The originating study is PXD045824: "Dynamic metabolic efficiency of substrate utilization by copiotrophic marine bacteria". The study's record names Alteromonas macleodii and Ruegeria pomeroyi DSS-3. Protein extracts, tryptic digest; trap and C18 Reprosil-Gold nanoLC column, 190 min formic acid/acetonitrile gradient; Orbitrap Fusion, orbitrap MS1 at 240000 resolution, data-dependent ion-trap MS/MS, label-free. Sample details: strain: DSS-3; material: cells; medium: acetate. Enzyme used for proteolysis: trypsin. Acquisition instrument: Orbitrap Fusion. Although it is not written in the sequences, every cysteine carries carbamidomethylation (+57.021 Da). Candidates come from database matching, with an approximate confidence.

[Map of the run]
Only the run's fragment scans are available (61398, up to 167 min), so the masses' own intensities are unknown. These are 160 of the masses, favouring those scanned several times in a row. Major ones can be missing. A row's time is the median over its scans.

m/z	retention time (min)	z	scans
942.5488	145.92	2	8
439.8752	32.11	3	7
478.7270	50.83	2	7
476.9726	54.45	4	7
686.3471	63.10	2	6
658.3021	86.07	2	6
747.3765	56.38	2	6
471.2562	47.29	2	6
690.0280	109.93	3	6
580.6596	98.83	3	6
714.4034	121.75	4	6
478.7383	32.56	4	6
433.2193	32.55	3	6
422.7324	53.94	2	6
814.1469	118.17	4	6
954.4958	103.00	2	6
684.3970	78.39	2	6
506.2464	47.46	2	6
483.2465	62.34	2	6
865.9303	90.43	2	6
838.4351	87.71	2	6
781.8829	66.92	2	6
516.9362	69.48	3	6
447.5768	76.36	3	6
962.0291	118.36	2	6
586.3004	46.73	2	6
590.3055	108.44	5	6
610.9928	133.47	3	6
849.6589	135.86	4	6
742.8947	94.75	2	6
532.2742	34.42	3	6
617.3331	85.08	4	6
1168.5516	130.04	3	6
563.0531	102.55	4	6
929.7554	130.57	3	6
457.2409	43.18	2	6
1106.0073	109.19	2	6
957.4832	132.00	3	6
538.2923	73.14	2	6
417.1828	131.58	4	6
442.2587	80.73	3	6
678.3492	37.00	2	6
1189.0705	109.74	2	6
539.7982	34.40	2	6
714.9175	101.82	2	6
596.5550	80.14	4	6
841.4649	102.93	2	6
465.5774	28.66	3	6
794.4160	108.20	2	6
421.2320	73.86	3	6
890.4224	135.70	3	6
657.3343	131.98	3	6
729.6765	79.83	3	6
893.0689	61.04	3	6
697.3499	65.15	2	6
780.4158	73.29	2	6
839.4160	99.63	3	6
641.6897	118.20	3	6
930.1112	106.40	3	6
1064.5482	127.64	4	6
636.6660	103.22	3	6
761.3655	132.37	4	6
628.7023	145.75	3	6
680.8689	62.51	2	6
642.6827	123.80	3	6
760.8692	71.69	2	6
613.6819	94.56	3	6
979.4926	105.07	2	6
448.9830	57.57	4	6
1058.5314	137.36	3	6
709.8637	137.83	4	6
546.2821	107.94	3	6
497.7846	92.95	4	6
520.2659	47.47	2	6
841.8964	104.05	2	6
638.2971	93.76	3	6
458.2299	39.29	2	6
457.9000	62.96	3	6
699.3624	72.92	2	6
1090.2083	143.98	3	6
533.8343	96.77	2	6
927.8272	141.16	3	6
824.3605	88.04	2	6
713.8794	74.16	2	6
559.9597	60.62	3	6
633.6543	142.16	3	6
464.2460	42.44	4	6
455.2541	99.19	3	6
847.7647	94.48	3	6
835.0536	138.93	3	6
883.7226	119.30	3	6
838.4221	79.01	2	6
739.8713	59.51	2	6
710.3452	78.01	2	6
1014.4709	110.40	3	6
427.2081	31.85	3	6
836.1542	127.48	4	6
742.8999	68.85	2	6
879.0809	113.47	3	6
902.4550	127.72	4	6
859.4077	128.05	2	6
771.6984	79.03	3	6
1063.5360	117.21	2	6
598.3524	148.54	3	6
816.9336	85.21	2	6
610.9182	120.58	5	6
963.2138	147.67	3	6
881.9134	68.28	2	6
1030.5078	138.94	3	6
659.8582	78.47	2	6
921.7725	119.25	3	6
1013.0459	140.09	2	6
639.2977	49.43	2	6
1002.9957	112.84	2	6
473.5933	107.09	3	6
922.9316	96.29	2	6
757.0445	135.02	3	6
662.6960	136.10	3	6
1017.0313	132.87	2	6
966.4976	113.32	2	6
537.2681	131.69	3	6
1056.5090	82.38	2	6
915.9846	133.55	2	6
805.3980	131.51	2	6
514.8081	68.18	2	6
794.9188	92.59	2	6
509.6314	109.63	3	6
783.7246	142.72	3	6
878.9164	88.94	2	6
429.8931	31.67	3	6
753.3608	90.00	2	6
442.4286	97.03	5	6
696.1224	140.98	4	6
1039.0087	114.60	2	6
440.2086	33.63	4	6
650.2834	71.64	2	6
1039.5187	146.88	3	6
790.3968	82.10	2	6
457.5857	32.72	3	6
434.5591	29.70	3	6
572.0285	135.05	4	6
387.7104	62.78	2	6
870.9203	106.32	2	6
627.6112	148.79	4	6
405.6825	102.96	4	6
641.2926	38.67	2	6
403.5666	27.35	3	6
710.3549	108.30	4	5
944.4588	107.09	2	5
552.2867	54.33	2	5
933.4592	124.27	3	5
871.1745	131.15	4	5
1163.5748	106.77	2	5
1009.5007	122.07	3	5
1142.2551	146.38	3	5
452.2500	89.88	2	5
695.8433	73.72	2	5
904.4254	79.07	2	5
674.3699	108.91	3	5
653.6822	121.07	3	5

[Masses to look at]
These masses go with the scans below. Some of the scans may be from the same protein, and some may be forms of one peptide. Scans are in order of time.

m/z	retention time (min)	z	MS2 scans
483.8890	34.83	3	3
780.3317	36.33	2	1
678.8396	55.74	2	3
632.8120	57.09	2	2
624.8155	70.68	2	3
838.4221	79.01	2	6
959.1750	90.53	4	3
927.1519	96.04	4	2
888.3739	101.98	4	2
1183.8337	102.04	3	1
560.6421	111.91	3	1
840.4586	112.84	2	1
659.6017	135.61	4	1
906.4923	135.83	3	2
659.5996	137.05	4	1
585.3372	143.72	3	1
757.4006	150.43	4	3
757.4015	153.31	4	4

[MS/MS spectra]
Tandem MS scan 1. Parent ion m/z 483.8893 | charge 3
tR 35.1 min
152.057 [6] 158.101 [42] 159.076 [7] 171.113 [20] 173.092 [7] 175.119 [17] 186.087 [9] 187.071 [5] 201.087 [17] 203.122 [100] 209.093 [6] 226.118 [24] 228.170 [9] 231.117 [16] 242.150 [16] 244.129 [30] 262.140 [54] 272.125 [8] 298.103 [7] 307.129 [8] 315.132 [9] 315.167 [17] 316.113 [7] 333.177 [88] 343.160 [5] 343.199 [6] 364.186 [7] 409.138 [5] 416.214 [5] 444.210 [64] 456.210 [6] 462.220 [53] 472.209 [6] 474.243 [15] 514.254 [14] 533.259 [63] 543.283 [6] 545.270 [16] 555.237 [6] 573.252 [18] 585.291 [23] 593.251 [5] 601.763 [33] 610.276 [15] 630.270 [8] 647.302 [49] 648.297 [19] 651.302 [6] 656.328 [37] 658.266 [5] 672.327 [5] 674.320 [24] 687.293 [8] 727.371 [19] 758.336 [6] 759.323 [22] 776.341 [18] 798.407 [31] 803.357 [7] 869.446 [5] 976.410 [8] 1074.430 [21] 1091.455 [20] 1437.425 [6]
Proposed sequence: MVKDAEENAEADK
Confidence: confident, 99%
Competing matches: -
Protein: Chaperone protein DnaK (dnaK, Q5LWJ6)
Fragment annotation:
| m/z | ion |
|---|---|
| 262.140 | y2 |
| 333.177 | y3 |
| 462.220 | y4 |
| 533.259 | y5 |
| 647.302 | y6 |
| 776.341 | y7 |
| 976.410 | y9 |
| 1091.455 | y10 |
| 610.276 | y11++ |
| 231.117 | b2 |
| 474.243 | b4 |
| 545.270 | b5 |
| 674.320 | b6 |
| 803.357 | b7 |
| 244.129 | y2-H2O |
| 315.167 | y3-H2O |
| 444.210 | y4-H2O |
| 630.270 | y6-NH3 |
| 758.336 | y7-H2O |
| 759.323 | y7-NH3 |
| 1074.430 | y10-NH3 |
| 601.763 | y11-NH3++ |
| 651.302 | y12-NH3++ |
| 203.122 | a2 |
| 159.076 | int(DA-CO) |
| 173.092 | int(AE-CO) |
| 186.087 | int(NA) |
| 187.071 | int(DA) |
| 201.087 | int(AE) |
| 228.170 | int(VK) |
| 272.125 | int(AEA) |
| 298.103 | int(DAE-H2O) |
| 315.132 | int(ENA) |
| 316.113 | int(DAE) |
| 343.199 | int(VKD) |
Probably co-isolated: VAAAAAAMHR (2+, m/z 484.76): b2 171.113, y1 175.119, b3 242.150, y4 514.254, y5 585.291, y6 656.328, y7 727.371, y8 798.407, y9 869.446

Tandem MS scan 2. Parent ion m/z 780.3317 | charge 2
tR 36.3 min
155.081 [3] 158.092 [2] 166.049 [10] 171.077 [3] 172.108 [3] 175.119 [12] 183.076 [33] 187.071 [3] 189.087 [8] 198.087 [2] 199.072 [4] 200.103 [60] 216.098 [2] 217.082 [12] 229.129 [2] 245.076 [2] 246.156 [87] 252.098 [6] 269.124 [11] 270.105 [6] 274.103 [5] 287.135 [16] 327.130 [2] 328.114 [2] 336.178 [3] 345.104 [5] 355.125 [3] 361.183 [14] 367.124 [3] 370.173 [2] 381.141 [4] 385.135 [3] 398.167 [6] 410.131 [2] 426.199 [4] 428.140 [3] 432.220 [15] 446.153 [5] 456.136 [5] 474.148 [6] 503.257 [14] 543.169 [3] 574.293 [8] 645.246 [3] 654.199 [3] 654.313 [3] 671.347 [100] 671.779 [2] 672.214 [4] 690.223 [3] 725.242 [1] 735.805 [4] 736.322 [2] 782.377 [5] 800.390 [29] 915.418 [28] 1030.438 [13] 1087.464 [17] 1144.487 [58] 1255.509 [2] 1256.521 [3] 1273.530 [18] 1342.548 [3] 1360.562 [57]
Proposed sequence: AQSEGGDDEPAAADAR
Confidence: confident, 99%
Competing matches: -
Protein: Chaperone protein DnaK (dnaK, Q5LWJ6)
Fragment annotation:
| m/z | ion |
|---|---|
| 175.119 | y1 |
| 246.156 | y2 |
| 361.183 | y3 |
| 432.220 | y4 |
| 503.257 | y5 |
| 574.293 | y6 |
| 671.347 | y7 |
| 800.390 | y8 |
| 915.418 | y9 |
| 1030.438 | y10 |
| 1087.464 | y11 |
| 1144.487 | y12 |
| 1273.530 | y13 |
| 1360.562 | y14 |
| 200.103 | b2 |
| 287.135 | b3 |
| 645.246 | b7 |
| 158.092 | y1-NH3 |
| 229.129 | y2-NH3 |
| 782.377 | y8-H2O |
| 1255.509 | y13-H2O |
| 1342.548 | y14-H2O |
| 671.779 | y14-H2O++ |
| 735.805 | y15-H2O++ |
| 183.076 | b2-NH3 |
| 269.124 | b3-H2O |
| 270.105 | b3-NH3 |
| 398.167 | b4-H2O |
| 172.108 | a2 |
| 187.071 | int(EG) |
| 189.087 | int(SE-CO) |
| 198.087 | int(QS-H2O) |
| 199.072 | int(SE-H2O) |
| 216.098 | int(QS) |
| 217.082 | int(SE) |
| 245.076 | int(DE) |
| 274.103 | int(SEG) |
| 345.104 | int(GGDD) |
| 426.199 | int(PAAAD) |

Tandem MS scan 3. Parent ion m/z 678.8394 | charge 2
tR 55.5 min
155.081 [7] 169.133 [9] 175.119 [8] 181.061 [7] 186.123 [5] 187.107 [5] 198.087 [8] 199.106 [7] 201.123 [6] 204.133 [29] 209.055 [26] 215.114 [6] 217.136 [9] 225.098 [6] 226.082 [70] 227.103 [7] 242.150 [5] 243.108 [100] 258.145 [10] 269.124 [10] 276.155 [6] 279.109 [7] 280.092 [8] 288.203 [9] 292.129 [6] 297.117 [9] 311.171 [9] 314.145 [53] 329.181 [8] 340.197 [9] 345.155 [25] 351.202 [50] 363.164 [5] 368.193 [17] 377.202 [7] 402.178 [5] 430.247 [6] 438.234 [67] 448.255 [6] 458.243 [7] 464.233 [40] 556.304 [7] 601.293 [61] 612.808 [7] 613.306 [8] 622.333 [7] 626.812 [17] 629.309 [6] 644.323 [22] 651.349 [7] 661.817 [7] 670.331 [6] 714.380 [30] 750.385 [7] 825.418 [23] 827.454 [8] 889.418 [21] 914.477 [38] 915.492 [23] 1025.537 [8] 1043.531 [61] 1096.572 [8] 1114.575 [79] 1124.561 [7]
Proposed sequence: NQAESLIHSTEK
Confidence: confident, 99%
Competing matches: -
Protein: Chaperone protein DnaK (dnaK, Q5LWJ6)
Fragment annotation:
| m/z | ion |
|---|---|
| 276.155 | y2 |
| 377.202 | y3 |
| 464.233 | y4 |
| 601.293 | y5 |
| 714.380 | y6 |
| 827.454 | y7 |
| 1043.531 | y9 |
| 1114.575 | y10 |
| 243.108 | b2 |
| 314.145 | b3 |
| 258.145 | y2-H2O |
| 1025.537 | y9-H2O |
| 1096.572 | y10-H2O |
| 612.808 | y11-H2O++ |
| 613.306 | y11-NH3++ |
| 225.098 | b2-H2O |
| 226.082 | b2-NH3 |
| 297.117 | b3-NH3 |
| 215.114 | a2 |
| 670.331 | parent-NH3++ |
| 201.123 | int(SL) |

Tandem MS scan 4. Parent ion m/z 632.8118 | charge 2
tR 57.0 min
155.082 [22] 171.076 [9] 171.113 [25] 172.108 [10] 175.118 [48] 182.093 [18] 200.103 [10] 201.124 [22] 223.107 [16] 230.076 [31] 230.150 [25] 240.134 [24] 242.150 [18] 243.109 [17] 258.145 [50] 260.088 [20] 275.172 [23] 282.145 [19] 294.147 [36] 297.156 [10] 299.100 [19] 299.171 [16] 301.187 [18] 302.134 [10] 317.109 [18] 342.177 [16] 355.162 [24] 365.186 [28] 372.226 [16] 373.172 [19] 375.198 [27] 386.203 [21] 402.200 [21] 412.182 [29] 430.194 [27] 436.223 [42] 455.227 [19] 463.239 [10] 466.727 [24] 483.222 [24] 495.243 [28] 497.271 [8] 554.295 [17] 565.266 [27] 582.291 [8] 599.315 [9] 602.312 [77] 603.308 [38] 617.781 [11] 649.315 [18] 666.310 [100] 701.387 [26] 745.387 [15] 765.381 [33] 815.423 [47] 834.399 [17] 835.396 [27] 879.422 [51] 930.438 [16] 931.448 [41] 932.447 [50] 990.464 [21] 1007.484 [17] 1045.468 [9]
Proposed sequence: SGLQNVTEAAM[Oxidation]K
Confidence: confident, 99%
Competing matches: -
Protein: Chaperone protein DnaK (dnaK, Q5LWJ6)
Fragment annotation:
| m/z | ion |
|---|---|
| 294.147 | y2 |
| 365.186 | y3 |
| 436.223 | y4 |
| 565.266 | y5 |
| 666.310 | y6 |
| 765.381 | y7 |
| 879.422 | y8 |
| 1007.484 | y9 |
| 258.145 | b3 |
| 386.203 | b4 |
| 599.315 | b6 |
| 301.187 | y3-CH4SO |
| 372.226 | y4-CH4SO |
| 602.312 | y6-CH4SO |
| 701.387 | y7-CH4SO |
| 815.423 | y8-CH4SO |
| 990.464 | y9-NH3 |
| 495.243 | y9-H2O++ |
| 240.134 | b3-H2O |
| 483.222 | b5-NH3 |
| 582.291 | b6-NH3 |
| 230.150 | a3 |
| 299.171 | int(GLQ) |
| 302.134 | int(TEA) |
| 342.177 | int(QNV) |
| 373.172 | int(TEAA) |

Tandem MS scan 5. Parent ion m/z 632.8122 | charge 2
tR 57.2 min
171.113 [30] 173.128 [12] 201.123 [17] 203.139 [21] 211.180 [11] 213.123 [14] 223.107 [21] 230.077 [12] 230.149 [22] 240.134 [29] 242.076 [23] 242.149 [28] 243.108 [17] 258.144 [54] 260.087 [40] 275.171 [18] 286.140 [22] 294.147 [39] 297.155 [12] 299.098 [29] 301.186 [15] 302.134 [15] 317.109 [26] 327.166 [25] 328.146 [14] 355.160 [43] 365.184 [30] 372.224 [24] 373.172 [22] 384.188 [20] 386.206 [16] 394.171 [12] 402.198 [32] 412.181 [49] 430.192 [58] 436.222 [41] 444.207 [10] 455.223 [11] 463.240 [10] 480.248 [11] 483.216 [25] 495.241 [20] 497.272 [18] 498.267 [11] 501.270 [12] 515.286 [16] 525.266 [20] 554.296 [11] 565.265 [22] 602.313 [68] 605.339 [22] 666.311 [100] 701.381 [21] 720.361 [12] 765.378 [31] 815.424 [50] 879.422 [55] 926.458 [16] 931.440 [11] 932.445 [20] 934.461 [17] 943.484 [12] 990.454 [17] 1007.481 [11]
Same precursor as scan 4 and at about the same time. Recurring here: scan 4's y2, y3, y4, y5, y6, y7, y8 and y9.
Proposed sequence: SGLQNVTEAAM[Oxidation]K
Confidence: confident, 99%
Competing matches: -
Protein: Chaperone protein DnaK (dnaK, Q5LWJ6)
Fragment annotation:
| m/z | ion |
|---|---|
| 294.147 | y2 |
| 365.184 | y3 |
| 436.222 | y4 |
| 565.265 | y5 |
| 666.311 | y6 |
| 765.378 | y7 |
| 879.422 | y8 |
| 1007.481 | y9 |
| 258.144 | b3 |
| 386.206 | b4 |
| 301.186 | y3-CH4SO |
| 372.224 | y4-CH4SO |
| 501.270 | y5-CH4SO |
| 602.313 | y6-CH4SO |
| 701.381 | y7-CH4SO |
| 815.424 | y8-CH4SO |
| 943.484 | y9-CH4SO |
| 990.454 | y9-NH3 |
| 495.241 | y9-H2O++ |
| 240.134 | b3-H2O |
| 483.216 | b5-NH3 |
| 230.149 | a3 |
| 302.134 | int(TEA) |
| 373.172 | int(TEAA) |
| 444.207 | int(NVTE) |

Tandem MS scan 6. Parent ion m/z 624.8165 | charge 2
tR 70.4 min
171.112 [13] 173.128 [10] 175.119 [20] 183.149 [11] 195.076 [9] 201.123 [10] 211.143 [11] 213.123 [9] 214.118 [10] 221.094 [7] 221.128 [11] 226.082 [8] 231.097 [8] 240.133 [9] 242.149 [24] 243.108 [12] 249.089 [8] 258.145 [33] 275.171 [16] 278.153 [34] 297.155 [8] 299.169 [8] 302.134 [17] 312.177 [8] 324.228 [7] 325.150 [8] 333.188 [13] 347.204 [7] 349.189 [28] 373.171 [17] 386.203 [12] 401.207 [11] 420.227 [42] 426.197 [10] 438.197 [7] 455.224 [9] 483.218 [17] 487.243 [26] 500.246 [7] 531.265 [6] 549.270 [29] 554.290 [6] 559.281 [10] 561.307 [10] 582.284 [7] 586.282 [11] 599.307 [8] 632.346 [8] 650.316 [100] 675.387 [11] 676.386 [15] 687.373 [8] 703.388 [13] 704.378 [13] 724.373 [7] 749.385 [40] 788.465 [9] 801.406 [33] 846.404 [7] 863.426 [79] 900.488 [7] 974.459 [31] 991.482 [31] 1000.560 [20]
Against scan 4, this peptide measures about 15.99 Da lighter. The peaks in common include that scan's b3 and b4. Shifted by that mass: scan 4's y2 to 278.153, y3 to 349.189, y4 to 420.227, y5 to 549.270, y6 to 650.316.
Proposed sequence: SGLQNVTEAAMK
Confidence: confident, 99%
Competing matches: -
Protein: Chaperone protein DnaK (dnaK, Q5LWJ6)
Fragment annotation:
| m/z | ion |
|---|---|
| 278.153 | y2 |
| 349.189 | y3 |
| 420.227 | y4 |
| 549.270 | y5 |
| 650.316 | y6 |
| 749.385 | y7 |
| 863.426 | y8 |
| 991.482 | y9 |
| 258.145 | b3 |
| 386.203 | b4 |
| 500.246 | b5 |
| 846.404 | y8-NH3 |
| 974.459 | y9-NH3 |
| 487.243 | y9-H2O++ |
| 240.133 | b3-H2O |
| 483.218 | b5-NH3 |
| 582.284 | b6-NH3 |
| 171.112 | int(GL) |
| 173.128 | int(VT-CO) |
| 201.123 | int(VT) |
| 214.118 | int(NV) |
| 231.097 | int(TE) |
| 242.149 | int(LQ) |
| 243.108 | int(QN) |
| 299.169 | int(GLQ) |
| 302.134 | int(TEA) |
| 373.171 | int(TEAA) |

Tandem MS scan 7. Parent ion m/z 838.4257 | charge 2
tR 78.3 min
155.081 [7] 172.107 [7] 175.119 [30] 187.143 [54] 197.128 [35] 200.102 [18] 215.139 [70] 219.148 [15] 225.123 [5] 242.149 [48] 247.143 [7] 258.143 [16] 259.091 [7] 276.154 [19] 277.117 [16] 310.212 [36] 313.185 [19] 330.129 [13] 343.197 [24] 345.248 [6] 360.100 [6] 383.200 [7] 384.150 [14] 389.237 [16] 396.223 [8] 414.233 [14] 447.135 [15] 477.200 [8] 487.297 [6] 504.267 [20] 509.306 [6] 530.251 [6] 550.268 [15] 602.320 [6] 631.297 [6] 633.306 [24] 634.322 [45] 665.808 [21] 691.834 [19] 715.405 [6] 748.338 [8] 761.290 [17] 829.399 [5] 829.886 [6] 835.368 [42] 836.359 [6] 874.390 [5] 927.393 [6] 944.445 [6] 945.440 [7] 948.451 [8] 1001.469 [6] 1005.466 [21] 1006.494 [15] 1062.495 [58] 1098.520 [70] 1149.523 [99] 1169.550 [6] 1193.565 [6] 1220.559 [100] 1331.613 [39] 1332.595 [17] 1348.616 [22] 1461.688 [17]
Proposed sequence: ITIQASGGLSDEDIEK
Confidence: confident, 99%
Competing matches: -
Protein: Chaperone protein DnaK (dnaK, Q5LWJ6)
Fragment annotation:
| m/z | ion |
|---|---|
| 276.154 | y2 |
| 389.237 | y3 |
| 504.267 | y4 |
| 633.306 | y5 |
| 748.338 | y6 |
| 835.368 | y7 |
| 948.451 | y8 |
| 1005.466 | y9 |
| 1062.495 | y10 |
| 1149.523 | y11 |
| 1220.559 | y12 |
| 1348.616 | y13 |
| 1461.688 | y14 |
| 215.139 | b2 |
| 258.143 | y2-H2O |
| 1331.613 | y13-NH3 |
| 665.808 | y13-H2O++ |
| 197.128 | b2-H2O |
| 310.212 | b3-H2O |
| 509.306 | b5-H2O |
| 187.143 | a2 |
| 172.107 | int(QA-CO) |
| 200.102 | int(QA) |
| 242.149 | int(IQ) |
| 313.185 | int(IQA) |
| 343.197 | int(TIQ) |
| 360.100 | int(DED) |
| 414.233 | int(TIQA) |
| 447.135 | int(SDED) |

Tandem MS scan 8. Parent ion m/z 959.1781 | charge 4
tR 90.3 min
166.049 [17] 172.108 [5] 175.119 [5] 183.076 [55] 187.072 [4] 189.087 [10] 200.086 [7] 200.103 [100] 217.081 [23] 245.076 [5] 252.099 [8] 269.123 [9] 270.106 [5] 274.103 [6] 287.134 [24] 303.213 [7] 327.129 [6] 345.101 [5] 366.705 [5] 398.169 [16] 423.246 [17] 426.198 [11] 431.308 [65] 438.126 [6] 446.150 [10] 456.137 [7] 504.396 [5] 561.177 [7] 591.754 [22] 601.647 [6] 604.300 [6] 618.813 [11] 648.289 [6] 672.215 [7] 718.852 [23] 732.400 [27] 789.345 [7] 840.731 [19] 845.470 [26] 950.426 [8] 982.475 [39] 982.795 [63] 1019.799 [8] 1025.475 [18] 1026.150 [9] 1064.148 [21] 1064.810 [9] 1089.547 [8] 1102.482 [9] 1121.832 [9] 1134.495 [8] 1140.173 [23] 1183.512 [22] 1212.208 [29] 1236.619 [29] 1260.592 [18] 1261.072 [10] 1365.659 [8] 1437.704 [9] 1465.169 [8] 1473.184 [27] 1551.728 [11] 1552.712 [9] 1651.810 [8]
Proposed sequence: AQSEGGDDEPAAADARPSDDDIVDAEFEDLGEDKRK
Confidence: fairly confident, 90%
Competing matches: -
Protein: Chaperone protein DnaK (dnaK, Q5LWJ6)
Fragment annotation:
| m/z | ion |
|---|---|
| 303.213 | y2 |
| 431.308 | y3 |
| 732.400 | y6 |
| 366.705 | y6++ |
| 423.246 | y7++ |
| 1089.547 | y9 |
| 1236.619 | y10 |
| 618.813 | y10++ |
| 1365.659 | y11 |
| 718.852 | y12++ |
| 1551.728 | y13 |
| 1260.592 | y22++ |
| 840.731 | y22+++ |
| 1473.184 | y27++ |
| 1025.475 | y28+++ |
| 1140.173 | y32+++ |
| 1212.208 | y34+++ |
| 200.103 | b2 |
| 287.134 | b3 |
| 183.076 | b2-NH3 |
| 269.123 | b3-H2O |
| 270.106 | b3-NH3 |
| 398.169 | b4-H2O |
| 172.108 | a2 |
| 187.072 | int(EG) |
| 189.087 | int(SE-CO) |
| 217.081 | int(SE) |
| 245.076 | int(DE) |
| 274.103 | int(SEG) |
| 345.101 | int(GGDD) |
| 426.198 | int(PAAAD) |

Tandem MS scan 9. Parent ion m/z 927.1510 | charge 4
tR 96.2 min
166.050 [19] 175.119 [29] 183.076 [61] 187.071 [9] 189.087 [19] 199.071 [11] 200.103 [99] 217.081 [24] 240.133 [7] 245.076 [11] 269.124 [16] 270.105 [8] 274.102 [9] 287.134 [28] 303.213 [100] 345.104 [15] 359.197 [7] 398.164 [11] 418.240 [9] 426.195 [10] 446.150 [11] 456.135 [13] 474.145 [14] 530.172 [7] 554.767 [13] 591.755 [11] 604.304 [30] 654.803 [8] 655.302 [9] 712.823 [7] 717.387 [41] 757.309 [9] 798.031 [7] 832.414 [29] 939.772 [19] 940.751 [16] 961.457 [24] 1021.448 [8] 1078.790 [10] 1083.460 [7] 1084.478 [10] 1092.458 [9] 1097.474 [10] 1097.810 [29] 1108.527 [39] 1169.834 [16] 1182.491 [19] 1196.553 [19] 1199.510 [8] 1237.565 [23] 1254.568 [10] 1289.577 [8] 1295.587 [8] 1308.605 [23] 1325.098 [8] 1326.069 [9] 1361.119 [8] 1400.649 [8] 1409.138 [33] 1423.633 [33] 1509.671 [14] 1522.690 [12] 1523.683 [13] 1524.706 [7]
Relative to scan 8, this peptide measures about 128.11 Da lighter. Recurring here: scan 8's b2 and b3. Shifted by that mass, divided by the ion's charge: scan 8's y6 to 604.304 (y5 here), y7++ to 359.197 (y6++ here), y9 to 961.457 (y8 here), y10 to 1108.527 (y9 here), y10++ to 554.767 (y9++ here).
Proposed sequence: AQSEGGDDEPAAADARPSDDDIVDAEFEDLGEDKR
Confidence: confident, 99%
Competing matches: -
Protein: Chaperone protein DnaK (dnaK, Q5LWJ6)
Fragment annotation:
| m/z | ion |
|---|---|
| 175.119 | y1 |
| 303.213 | y2 |
| 418.240 | y3 |
| 604.304 | y5 |
| 717.387 | y6 |
| 359.197 | y6++ |
| 832.414 | y7 |
| 961.457 | y8 |
| 1108.527 | y9 |
| 554.767 | y9++ |
| 1237.565 | y10 |
| 1308.605 | y11 |
| 654.803 | y11++ |
| 1423.633 | y12 |
| 1522.690 | y13 |
| 1196.553 | y21++ |
| 798.031 | y21+++ |
| 1289.577 | y23++ |
| 1325.098 | y24++ |
| 1409.138 | y26++ |
| 939.772 | y26+++ |
| 1097.474 | y31+++ |
| 200.103 | b2 |
| 287.134 | b3 |
| 1092.458 | b22++ |
| 1199.510 | b24++ |
| 183.076 | b2-NH3 |
| 269.124 | b3-H2O |
| 270.105 | b3-NH3 |
| 398.164 | b4-H2O |
| 187.071 | int(EG) |
| 189.087 | int(SE-CO) |
| 199.071 | int(SE-H2O) |
| 217.081 | int(SE) |
| 240.133 | int(PAA) |
| 245.076 | int(DE) |
| 274.102 | int(SEG) |
| 345.104 | int(GGDD) |
| 426.195 | int(PAAAD) |
| 530.172 | int(PSDDD) |
| 655.302 | y11++ isotope |
| 1097.810 | y31+++ isotope |
| 1523.683 | y13 isotope |

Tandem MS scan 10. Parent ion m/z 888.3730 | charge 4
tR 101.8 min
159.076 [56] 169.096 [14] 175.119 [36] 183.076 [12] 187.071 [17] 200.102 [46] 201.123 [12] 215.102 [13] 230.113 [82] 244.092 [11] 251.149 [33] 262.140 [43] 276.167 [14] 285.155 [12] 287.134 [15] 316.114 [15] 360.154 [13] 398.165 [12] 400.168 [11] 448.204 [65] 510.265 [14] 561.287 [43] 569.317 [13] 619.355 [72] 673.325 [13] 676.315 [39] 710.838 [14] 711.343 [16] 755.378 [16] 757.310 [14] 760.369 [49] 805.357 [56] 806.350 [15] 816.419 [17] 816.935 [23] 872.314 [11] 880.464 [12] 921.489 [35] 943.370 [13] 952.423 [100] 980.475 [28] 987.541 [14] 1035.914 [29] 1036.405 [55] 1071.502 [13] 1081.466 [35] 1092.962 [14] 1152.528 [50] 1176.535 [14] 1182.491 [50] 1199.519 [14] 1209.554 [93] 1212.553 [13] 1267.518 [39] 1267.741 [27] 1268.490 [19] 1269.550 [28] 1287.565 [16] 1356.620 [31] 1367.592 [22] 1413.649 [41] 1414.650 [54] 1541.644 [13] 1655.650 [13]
Proposed sequence: AQSEGGDDEPAAADARPSDDDIVDAEFEDLGEDK at M+1
Confidence: tentative, 60%
Competing matches: -
Protein: Chaperone protein DnaK (dnaK, Q5LWJ6), if the peptide is right
Fragment annotation:
| m/z | ion |
|---|---|
| 262.140 | y2 |
| 448.204 | y4 |
| 561.287 | y5 |
| 676.315 | y6 |
| 805.357 | y7 |
| 952.423 | y8 |
| 1081.466 | y9 |
| 200.102 | b2 |
| 287.134 | b3 |
| 1541.644 | b16 |
| 1035.914 | b21++ |
| 183.076 | b2-NH3 |
| 398.165 | b4-H2O |
| 244.092 | int(EGG) |
| 316.114 | int(DAE) |

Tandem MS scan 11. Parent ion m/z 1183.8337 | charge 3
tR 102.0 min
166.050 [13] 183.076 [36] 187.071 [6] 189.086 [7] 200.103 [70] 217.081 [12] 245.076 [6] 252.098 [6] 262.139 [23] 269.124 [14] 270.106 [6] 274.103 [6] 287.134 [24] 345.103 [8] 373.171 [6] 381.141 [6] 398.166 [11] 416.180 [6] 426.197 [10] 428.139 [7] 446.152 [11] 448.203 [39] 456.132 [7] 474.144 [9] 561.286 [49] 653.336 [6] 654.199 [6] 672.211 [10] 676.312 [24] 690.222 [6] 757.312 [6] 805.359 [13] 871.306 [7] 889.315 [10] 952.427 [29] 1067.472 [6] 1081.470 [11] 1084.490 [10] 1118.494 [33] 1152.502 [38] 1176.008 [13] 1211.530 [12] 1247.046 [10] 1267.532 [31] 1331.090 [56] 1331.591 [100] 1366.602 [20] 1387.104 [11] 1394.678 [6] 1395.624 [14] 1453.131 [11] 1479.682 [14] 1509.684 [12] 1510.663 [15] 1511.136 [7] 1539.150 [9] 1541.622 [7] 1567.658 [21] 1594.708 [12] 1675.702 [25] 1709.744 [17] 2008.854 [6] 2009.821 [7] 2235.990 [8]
Compared with scan 9, this peptide measures about 156.10 Da lighter. Recurring here: that scan's b2 and b3. Shifted by that mass: scan 9's y3 to 262.139 (y2 here), y5 to 448.203 (y4 here), y6 to 561.286 (y5 here), y7 to 676.312 (y6 here), y8 to 805.359 (y7 here).
Proposed sequence: AQSEGGDDEPAAADARPSDDDIVDAEFEDLGEDK
Confidence: confident, 99%
Competing matches: -
Protein: Chaperone protein DnaK (dnaK, Q5LWJ6)
Fragment annotation:
| m/z | ion |
|---|---|
| 262.139 | y2 |
| 448.203 | y4 |
| 561.286 | y5 |
| 676.312 | y6 |
| 805.359 | y7 |
| 952.427 | y8 |
| 1081.470 | y9 |
| 1152.502 | y10 |
| 1267.532 | y11 |
| 1366.602 | y12 |
| 1479.682 | y13 |
| 1594.708 | y14 |
| 1709.744 | y15 |
| 2008.854 | y18 |
| 2235.990 | y20 |
| 1118.494 | y20++ |
| 1176.008 | y21++ |
| 1211.530 | y22++ |
| 1247.046 | y23++ |
| 1331.090 | y25++ |
| 1395.624 | y26++ |
| 1453.131 | y27++ |
| 1539.150 | y29++ |
| 1567.658 | y30++ |
| 1675.702 | y32++ |
| 200.103 | b2 |
| 287.134 | b3 |
| 416.180 | b4 |
| 889.315 | b9 |
| 373.171 | y3-H2O |
| 1387.104 | y26-NH3++ |
| 183.076 | b2-NH3 |
| 269.124 | b3-H2O |
| 270.106 | b3-NH3 |
| 398.166 | b4-H2O |
| 871.306 | b9-H2O |
| 187.071 | int(EG) |
| 189.086 | int(SE-CO) |
| 217.081 | int(SE) |
| 245.076 | int(DE) |
| 274.103 | int(SEG) |
| 345.103 | int(GGDD) |
| 426.197 | int(PAAAD) |
| 1331.591 | y25++ isotope |

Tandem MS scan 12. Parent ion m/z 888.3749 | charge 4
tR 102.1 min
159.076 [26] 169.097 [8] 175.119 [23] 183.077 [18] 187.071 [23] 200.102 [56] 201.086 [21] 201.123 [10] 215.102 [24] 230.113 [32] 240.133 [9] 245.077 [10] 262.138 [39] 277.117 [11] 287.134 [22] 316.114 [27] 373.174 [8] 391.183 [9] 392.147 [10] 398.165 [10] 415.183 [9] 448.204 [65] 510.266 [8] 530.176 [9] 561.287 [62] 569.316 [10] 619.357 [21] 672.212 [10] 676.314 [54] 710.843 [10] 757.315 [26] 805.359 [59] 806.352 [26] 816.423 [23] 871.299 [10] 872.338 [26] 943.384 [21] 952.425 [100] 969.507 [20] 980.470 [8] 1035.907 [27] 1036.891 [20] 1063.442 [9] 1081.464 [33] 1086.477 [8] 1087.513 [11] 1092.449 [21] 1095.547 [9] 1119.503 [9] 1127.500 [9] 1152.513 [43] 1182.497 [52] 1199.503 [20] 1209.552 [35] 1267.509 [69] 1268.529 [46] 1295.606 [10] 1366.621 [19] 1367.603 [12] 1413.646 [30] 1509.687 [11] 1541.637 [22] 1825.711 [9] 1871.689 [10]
Proposed sequence: AQSEGGDDEPAAADARPSDDDIVDAEFEDLGEDK at M+1
Confidence: fairly confident, 90%
Competing matches: -
Protein: Chaperone protein DnaK (dnaK, Q5LWJ6)
Fragment annotation:
| m/z | ion |
|---|---|
| 262.138 | y2 |
| 391.183 | y3 |
| 448.204 | y4 |
| 561.287 | y5 |
| 676.314 | y6 |
| 805.359 | y7 |
| 952.425 | y8 |
| 1081.464 | y9 |
| 1152.513 | y10 |
| 1267.509 | y11 |
| 1366.621 | y12 |
| 200.102 | b2 |
| 287.134 | b3 |
| 1541.637 | b16 |
| 1035.907 | b21++ |
| 1092.449 | b22++ |
| 373.174 | y3-H2O |
| 1063.442 | y9-H2O |
| 183.077 | b2-NH3 |
| 398.165 | b4-H2O |
| 871.299 | b9-H2O |
| 159.076 | int(EG-CO) |
| 169.097 | int(PA) |
| 187.071 | int(EG) |
| 201.086 | int(AE) |
| 215.102 | int(VD) |
| 240.133 | int(PAA) |
| 245.077 | int(DE) |
| 277.117 | int(EF) |
| 316.114 | int(DAE) |
| 392.147 | int(FED) |
| 415.183 | int(VDAE) |
| 530.176 | int(PSDDD) |

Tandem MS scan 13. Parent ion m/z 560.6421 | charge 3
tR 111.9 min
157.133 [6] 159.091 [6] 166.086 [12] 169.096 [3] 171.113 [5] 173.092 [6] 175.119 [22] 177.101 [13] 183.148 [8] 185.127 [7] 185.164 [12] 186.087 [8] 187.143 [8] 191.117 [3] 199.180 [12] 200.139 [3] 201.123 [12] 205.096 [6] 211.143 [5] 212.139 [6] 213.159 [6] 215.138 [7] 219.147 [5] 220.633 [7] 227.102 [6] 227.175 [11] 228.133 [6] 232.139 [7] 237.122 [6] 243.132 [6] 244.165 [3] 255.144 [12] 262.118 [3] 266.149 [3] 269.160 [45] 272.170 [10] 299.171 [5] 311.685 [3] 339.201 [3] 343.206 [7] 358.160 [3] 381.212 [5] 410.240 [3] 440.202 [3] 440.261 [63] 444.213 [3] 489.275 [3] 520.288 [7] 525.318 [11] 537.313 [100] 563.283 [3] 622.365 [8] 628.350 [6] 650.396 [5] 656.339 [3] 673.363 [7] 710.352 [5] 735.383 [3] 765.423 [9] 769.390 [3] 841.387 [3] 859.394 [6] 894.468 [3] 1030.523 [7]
Proposed sequence: ILGQFNLEDIPPAPR
Confidence: confident, 99%
Competing matches: -
Protein: Chaperone protein DnaK (dnaK, Q5LWJ6)
Fragment annotation:
| m/z | ion |
|---|---|
| 175.119 | y1 |
| 272.170 | y2 |
| 343.206 | y3 |
| 440.261 | y4 |
| 220.633 | y4++ |
| 537.313 | y5 |
| 269.160 | y5++ |
| 650.396 | y6 |
| 765.423 | y7 |
| 894.468 | y8 |
| 227.175 | b2 |
| 673.363 | b6 |
| 1030.523 | b9 |
| 255.144 | y2-NH3 |
| 520.288 | y5-NH3 |
| 656.339 | b6-NH3 |
| 199.180 | a2 |
| 169.096 | int(PA) |
| 171.113 | int(LG) |
| 183.148 | int(IP-CO) |
| 186.087 | int(GQ) |
| 200.139 | int(NL-CO) |
| 211.143 | int(IP) |
| 215.138 | int(LE-CO) |
| 228.133 | int(NL) |
| 243.132 | int(LE) |
| 262.118 | int(FN) |
| 266.149 | int(PPA) |
| 299.171 | int(LGQ) |
| 358.160 | int(LED) |

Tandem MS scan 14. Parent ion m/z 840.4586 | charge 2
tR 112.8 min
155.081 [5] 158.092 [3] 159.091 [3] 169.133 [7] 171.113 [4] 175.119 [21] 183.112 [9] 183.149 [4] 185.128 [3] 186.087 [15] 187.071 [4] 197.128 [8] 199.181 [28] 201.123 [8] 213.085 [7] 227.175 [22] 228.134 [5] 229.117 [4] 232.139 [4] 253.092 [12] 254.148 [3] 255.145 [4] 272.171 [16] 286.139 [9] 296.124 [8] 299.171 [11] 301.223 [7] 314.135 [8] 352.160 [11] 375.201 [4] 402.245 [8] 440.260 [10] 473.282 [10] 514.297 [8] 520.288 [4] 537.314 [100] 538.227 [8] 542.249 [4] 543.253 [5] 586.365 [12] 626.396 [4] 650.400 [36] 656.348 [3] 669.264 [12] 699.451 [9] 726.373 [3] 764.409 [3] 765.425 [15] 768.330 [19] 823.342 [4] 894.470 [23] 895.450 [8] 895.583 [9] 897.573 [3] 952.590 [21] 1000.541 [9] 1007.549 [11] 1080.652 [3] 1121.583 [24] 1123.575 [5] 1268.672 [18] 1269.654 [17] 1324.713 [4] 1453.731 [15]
Same neutral mass as scan 13, in a different charge state. Shared peaks include scan 13's b2, y1, y2, y4, y5, y6, y7 and y8.
Proposed sequence: ILGQFNLEDIPPAPR
Confidence: confident, 99%
Competing matches: -
Protein: Chaperone protein DnaK (dnaK, Q5LWJ6)
Fragment annotation:
| m/z | ion |
|---|---|
| 175.119 | y1 |
| 272.171 | y2 |
| 440.260 | y4 |
| 537.314 | y5 |
| 650.400 | y6 |
| 765.425 | y7 |
| 894.470 | y8 |
| 1007.549 | y9 |
| 1121.583 | y10 |
| 1268.672 | y11 |
| 1453.731 | y13 |
| 227.175 | b2 |
| 158.092 | y1-NH3 |
| 255.145 | y2-NH3 |
| 520.288 | y5-NH3 |
| 656.348 | b6-NH3 |
| 199.181 | a2 |
| 171.113 | int(LG) |
| 186.087 | int(GQ) |
| 201.123 | int(DI-CO) |
| 228.134 | int(NL) |
| 229.117 | int(DI) |
| 299.171 | int(LGQ) |
| 375.201 | int(FNL) |
Probably co-isolated: DHVADMVPDTIDEQGPVIIAGIGR (3+, m/z 840.09): y2 232.139, b2 253.092, b3 352.160, y4 402.245, y5 473.282, b5 538.227, y6 586.365, b6 669.264, y7 699.451, b7 768.330, y10 952.590, y11 1080.652, y13 1324.713

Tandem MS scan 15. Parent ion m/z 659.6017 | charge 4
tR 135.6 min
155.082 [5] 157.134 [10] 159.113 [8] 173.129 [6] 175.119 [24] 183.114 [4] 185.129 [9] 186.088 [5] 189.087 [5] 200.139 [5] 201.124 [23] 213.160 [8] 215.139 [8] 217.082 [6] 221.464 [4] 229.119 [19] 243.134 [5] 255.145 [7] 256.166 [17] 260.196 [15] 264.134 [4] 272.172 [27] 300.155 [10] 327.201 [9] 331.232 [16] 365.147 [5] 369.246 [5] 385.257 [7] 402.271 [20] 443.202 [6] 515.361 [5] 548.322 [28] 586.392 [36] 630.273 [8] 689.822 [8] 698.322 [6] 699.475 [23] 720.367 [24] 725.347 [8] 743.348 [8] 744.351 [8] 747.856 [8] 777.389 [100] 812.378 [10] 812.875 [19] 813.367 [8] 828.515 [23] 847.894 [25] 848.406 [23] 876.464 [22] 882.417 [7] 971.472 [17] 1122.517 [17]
Proposed sequence: SVEEHGDKVDPTTVEAIELAIAALK
Confidence: fairly confident, 90%
Competing matches: -
Protein: Chaperone protein DnaK (dnaK, Q5LWJ6)
Fragment annotation:
| m/z | ion |
|---|---|
| 260.196 | y2 |
| 331.232 | y3 |
| 402.271 | y4 |
| 515.361 | y5 |
| 586.392 | y6 |
| 699.475 | y7 |
| 828.515 | y8 |
| 698.322 | b13++ |
| 747.856 | b14++ |
| 812.378 | b15++ |
| 847.894 | b16++ |
| 159.113 | a2 |
| 256.166 | int(AIA) |
| 300.155 | int(PTT) |
| 327.201 | int(AIAA) |
| 369.246 | int(LAIA) |
| 812.875 | b15++ isotope |
Probably co-isolated: SEGGADLILDMVGGDYIPR (3+, m/z 659.99): y1 175.119, b2 217.082, y2 272.172, y3 385.257, y4 548.322, b7 630.273, y6 720.367, y7 777.389, b10 971.472, y10 1122.517

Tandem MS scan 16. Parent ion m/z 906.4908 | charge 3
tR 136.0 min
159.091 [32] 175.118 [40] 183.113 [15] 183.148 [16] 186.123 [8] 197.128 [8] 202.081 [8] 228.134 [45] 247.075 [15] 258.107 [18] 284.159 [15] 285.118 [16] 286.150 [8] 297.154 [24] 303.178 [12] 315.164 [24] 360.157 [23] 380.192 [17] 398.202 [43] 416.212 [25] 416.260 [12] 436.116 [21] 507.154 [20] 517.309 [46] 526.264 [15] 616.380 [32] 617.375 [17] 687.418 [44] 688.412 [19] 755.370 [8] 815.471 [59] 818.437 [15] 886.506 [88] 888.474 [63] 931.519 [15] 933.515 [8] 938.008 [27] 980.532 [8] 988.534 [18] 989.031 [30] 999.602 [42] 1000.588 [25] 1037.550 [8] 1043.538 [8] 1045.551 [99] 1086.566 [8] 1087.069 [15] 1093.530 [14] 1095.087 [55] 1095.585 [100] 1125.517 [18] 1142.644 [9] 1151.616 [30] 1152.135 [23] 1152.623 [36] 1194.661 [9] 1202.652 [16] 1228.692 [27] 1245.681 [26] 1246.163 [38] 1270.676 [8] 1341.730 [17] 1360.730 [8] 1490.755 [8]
Proposed sequence: none found

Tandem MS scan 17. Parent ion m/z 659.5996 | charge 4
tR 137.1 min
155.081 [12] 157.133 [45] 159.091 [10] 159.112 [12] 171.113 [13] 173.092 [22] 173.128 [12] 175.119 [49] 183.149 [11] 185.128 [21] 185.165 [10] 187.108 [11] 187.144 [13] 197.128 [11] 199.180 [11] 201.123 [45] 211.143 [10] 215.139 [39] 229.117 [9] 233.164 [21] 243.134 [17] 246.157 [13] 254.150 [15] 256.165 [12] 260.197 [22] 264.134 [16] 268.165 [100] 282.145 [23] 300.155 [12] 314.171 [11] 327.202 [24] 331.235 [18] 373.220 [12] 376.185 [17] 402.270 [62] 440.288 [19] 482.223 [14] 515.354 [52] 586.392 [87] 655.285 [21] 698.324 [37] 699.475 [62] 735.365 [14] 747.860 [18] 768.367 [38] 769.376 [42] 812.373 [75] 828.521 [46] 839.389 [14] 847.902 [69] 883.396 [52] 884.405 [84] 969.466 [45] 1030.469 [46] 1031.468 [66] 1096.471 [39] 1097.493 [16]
Same precursor as scan 15. Recurring here: scan 15's b16++, y2, y3, y4, y5, y6, y7 and y8.
Proposed sequence: SVEEHGDKVDPTTVEAIELAIAALK
Confidence: confident, 99%
Competing matches: -
Protein: Chaperone protein DnaK (dnaK, Q5LWJ6)
Fragment annotation:
| m/z | ion |
|---|---|
| 260.197 | y2 |
| 331.235 | y3 |
| 402.270 | y4 |
| 515.354 | y5 |
| 586.392 | y6 |
| 699.475 | y7 |
| 828.521 | y8 |
| 187.108 | b2 |
| 698.324 | b13++ |
| 747.860 | b14++ |
| 812.373 | b15++ |
| 847.902 | b16++ |
| 482.223 | b9-H2O++ |
| 839.389 | b16-NH3++ |
| 159.112 | a2 |
| 256.165 | int(AIA) |
| 282.145 | int(PTT-H2O) |
| 300.155 | int(PTT) |
| 314.171 | int(EAI) |
| 327.202 | int(AIAA) |
Probably co-isolated: ATLFDLFDMSR (2+, m/z 658.32): b2 173.092, y1 175.119, y5 655.285, y6 768.367, y7 883.396, y8 1030.469

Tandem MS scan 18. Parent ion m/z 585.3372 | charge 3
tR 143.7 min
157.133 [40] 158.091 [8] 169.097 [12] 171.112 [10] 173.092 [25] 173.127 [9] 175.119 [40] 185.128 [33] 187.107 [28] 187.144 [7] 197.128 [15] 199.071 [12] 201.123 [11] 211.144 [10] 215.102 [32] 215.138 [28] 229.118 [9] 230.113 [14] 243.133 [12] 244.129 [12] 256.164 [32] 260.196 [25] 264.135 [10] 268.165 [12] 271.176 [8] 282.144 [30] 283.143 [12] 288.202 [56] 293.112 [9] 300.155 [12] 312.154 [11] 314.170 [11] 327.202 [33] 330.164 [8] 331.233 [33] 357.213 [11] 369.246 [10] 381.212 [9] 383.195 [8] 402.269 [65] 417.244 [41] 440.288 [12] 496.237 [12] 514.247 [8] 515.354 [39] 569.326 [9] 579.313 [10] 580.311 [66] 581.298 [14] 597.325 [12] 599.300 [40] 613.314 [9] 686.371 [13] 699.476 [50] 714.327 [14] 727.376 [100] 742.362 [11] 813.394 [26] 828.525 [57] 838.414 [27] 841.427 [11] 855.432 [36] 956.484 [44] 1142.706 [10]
Compared with scan 17, this peptide measures about 881.38 Da lighter. Recurring here: scan 17's y2, y3, y4, y5, y7 and y8.
Proposed sequence: VDPTTVEAIELAIAALK
Confidence: confident, 99%
Competing matches: -
Protein: Chaperone protein DnaK (dnaK, Q5LWJ6)
Fragment annotation:
| m/z | ion |
|---|---|
| 260.196 | y2 |
| 331.233 | y3 |
| 402.269 | y4 |
| 515.354 | y5 |
| 699.476 | y7 |
| 828.525 | y8 |
| 215.102 | b2 |
| 312.154 | b3 |
| 514.247 | b5 |
| 613.314 | b6 |
| 742.362 | b7 |
| 813.394 | b8 |
| 496.237 | b5-H2O |
| 187.107 | a2 |
| 256.164 | int(AIA) |
| 282.144 | int(PTT-H2O) |
| 300.155 | int(PTT) |
| 314.170 | int(EAI) |
| 327.202 | int(AIAA) |
| 369.246 | int(LAIA) |
| 599.300 | int(PTTVEA) |
Probably co-isolated: ESLLTAALTQFYEIR (3+, m/z 585.65): y1 175.119, y2 288.202, b3 330.164, y3 417.244, y4 580.311, b7 686.371, y5 727.376, y6 855.432, y7 956.484

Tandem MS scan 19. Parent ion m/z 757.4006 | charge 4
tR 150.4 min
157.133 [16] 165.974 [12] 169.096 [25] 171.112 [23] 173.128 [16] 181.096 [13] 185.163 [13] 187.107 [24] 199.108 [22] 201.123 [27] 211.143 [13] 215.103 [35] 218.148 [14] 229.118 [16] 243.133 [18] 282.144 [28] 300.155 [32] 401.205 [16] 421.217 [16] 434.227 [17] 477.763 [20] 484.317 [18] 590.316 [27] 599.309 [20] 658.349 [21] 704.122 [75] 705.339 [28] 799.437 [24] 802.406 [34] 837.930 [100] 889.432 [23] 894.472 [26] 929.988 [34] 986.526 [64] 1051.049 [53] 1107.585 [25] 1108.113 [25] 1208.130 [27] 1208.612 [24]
Proposed sequence: VDPTTVEAIELAIAALKDDLDKDGVSAEK
Confidence: fairly confident, 90%
Competing matches: -
Protein: Chaperone protein DnaK (dnaK, Q5LWJ6)
Fragment annotation:
| m/z | ion |
|---|---|
| 434.227 | y4 |
| 590.316 | y6 |
| 705.339 | y7 |
| 802.406 | y15++ |
| 837.930 | y16++ |
| 894.472 | y17++ |
| 929.988 | y18++ |
| 986.526 | y19++ |
| 1051.049 | y20++ |
| 1107.585 | y21++ |
| 215.103 | b2 |
| 187.107 | a2 |
| 171.112 | int(PT-CO) |
| 173.128 | int(TV-CO) |
| 181.096 | int(PT-H2O) |
| 199.108 | int(PT) |
| 201.123 | int(TV) |
| 229.118 | int(VE) |
| 243.133 | int(IE) |
| 282.144 | int(PTT-H2O) |
| 300.155 | int(PTT) |
| 401.205 | int(TVEA) |

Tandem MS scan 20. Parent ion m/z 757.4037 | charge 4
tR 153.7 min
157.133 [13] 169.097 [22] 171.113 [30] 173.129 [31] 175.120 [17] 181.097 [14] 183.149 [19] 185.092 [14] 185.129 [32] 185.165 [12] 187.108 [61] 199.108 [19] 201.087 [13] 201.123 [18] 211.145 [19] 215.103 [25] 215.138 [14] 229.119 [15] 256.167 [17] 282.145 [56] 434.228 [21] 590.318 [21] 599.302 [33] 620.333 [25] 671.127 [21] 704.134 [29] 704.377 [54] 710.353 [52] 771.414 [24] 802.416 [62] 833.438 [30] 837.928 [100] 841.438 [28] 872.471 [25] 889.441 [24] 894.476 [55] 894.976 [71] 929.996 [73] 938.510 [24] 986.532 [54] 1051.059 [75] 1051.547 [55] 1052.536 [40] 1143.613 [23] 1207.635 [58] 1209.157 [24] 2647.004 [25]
Same precursor as scan 19, but 3 min later. Recurring here: scan 19's y4, y6, y15++, y16++, y17++, y18++, y19++ and y20++.
Proposed sequence: VDPTTVEAIELAIAALKDDLDKDGVSAEK
Confidence: fairly confident, 90%
Competing matches: -
Protein: Chaperone protein DnaK (dnaK, Q5LWJ6)
Fragment annotation:
| m/z | ion |
|---|---|
| 434.228 | y4 |
| 590.318 | y6 |
| 833.438 | y8 |
| 710.353 | y13++ |
| 802.416 | y15++ |
| 837.928 | y16++ |
| 894.476 | y17++ |
| 929.996 | y18++ |
| 620.333 | y18+++ |
| 986.532 | y19++ |
| 1051.059 | y20++ |
| 1207.635 | y23++ |
| 215.103 | b2 |
| 187.108 | a2 |
| 157.133 | int(AI-CO) |
| 171.113 | int(PT-CO) |
| 173.129 | int(TV-CO) |
| 181.097 | int(PT-H2O) |
| 185.129 | int(AI) |
| 199.108 | int(PT) |
| 201.087 | int(EA) |
| 201.123 | int(TV) |
| 229.119 | int(VE) |
| 256.167 | int(AIA) |
| 599.302 | int(PTTVEA) |
| 894.976 | y17++ isotope |

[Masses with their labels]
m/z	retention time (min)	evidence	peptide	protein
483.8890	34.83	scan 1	MVKDAEENAEADK	dnaK
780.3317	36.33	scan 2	AQSEGGDDEPAAADAR	dnaK
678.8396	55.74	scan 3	NQAESLIHSTEK	dnaK
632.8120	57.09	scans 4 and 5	SGLQNVTEAAM[Oxidation]K	dnaK
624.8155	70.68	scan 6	SGLQNVTEAAMK	dnaK
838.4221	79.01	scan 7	ITIQASGGLSDEDIEK	dnaK
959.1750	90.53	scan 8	AQSEGGDDEPAAADARPSDDDIVDAEFEDLGEDKRK	dnaK
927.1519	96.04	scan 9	AQSEGGDDEPAAADARPSDDDIVDAEFEDLGEDKR	dnaK
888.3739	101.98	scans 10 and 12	AQSEGGDDEPAAADARPSDDDIVDAEFEDLGEDK at M+1	dnaK
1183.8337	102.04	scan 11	AQSEGGDDEPAAADARPSDDDIVDAEFEDLGEDK	dnaK
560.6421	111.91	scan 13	ILGQFNLEDIPPAPR	dnaK
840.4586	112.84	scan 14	ILGQFNLEDIPPAPR	dnaK
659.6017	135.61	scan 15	SVEEHGDKVDPTTVEAIELAIAALK	dnaK
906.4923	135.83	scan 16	unknown	-
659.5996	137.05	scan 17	SVEEHGDKVDPTTVEAIELAIAALK	dnaK
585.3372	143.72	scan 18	VDPTTVEAIELAIAALK	dnaK
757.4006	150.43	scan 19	VDPTTVEAIELAIAALKDDLDKDGVSAEK	dnaK
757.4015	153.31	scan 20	VDPTTVEAIELAIAALKDDLDKDGVSAEK	dnaK

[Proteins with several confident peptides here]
- Scans 1, 2, 3, 4, 5, 6, 7, 8, 9, 11, 12, 13, 14, 15, 17, 18, 19 and 20: 12 peptides of Chaperone protein DnaK (dnaK, Q5LWJ6). These scans cover residues 448-462, 494-522, 532-580, 583-594 and 602-637 of its 637 residues. Scan 10 may belong here too.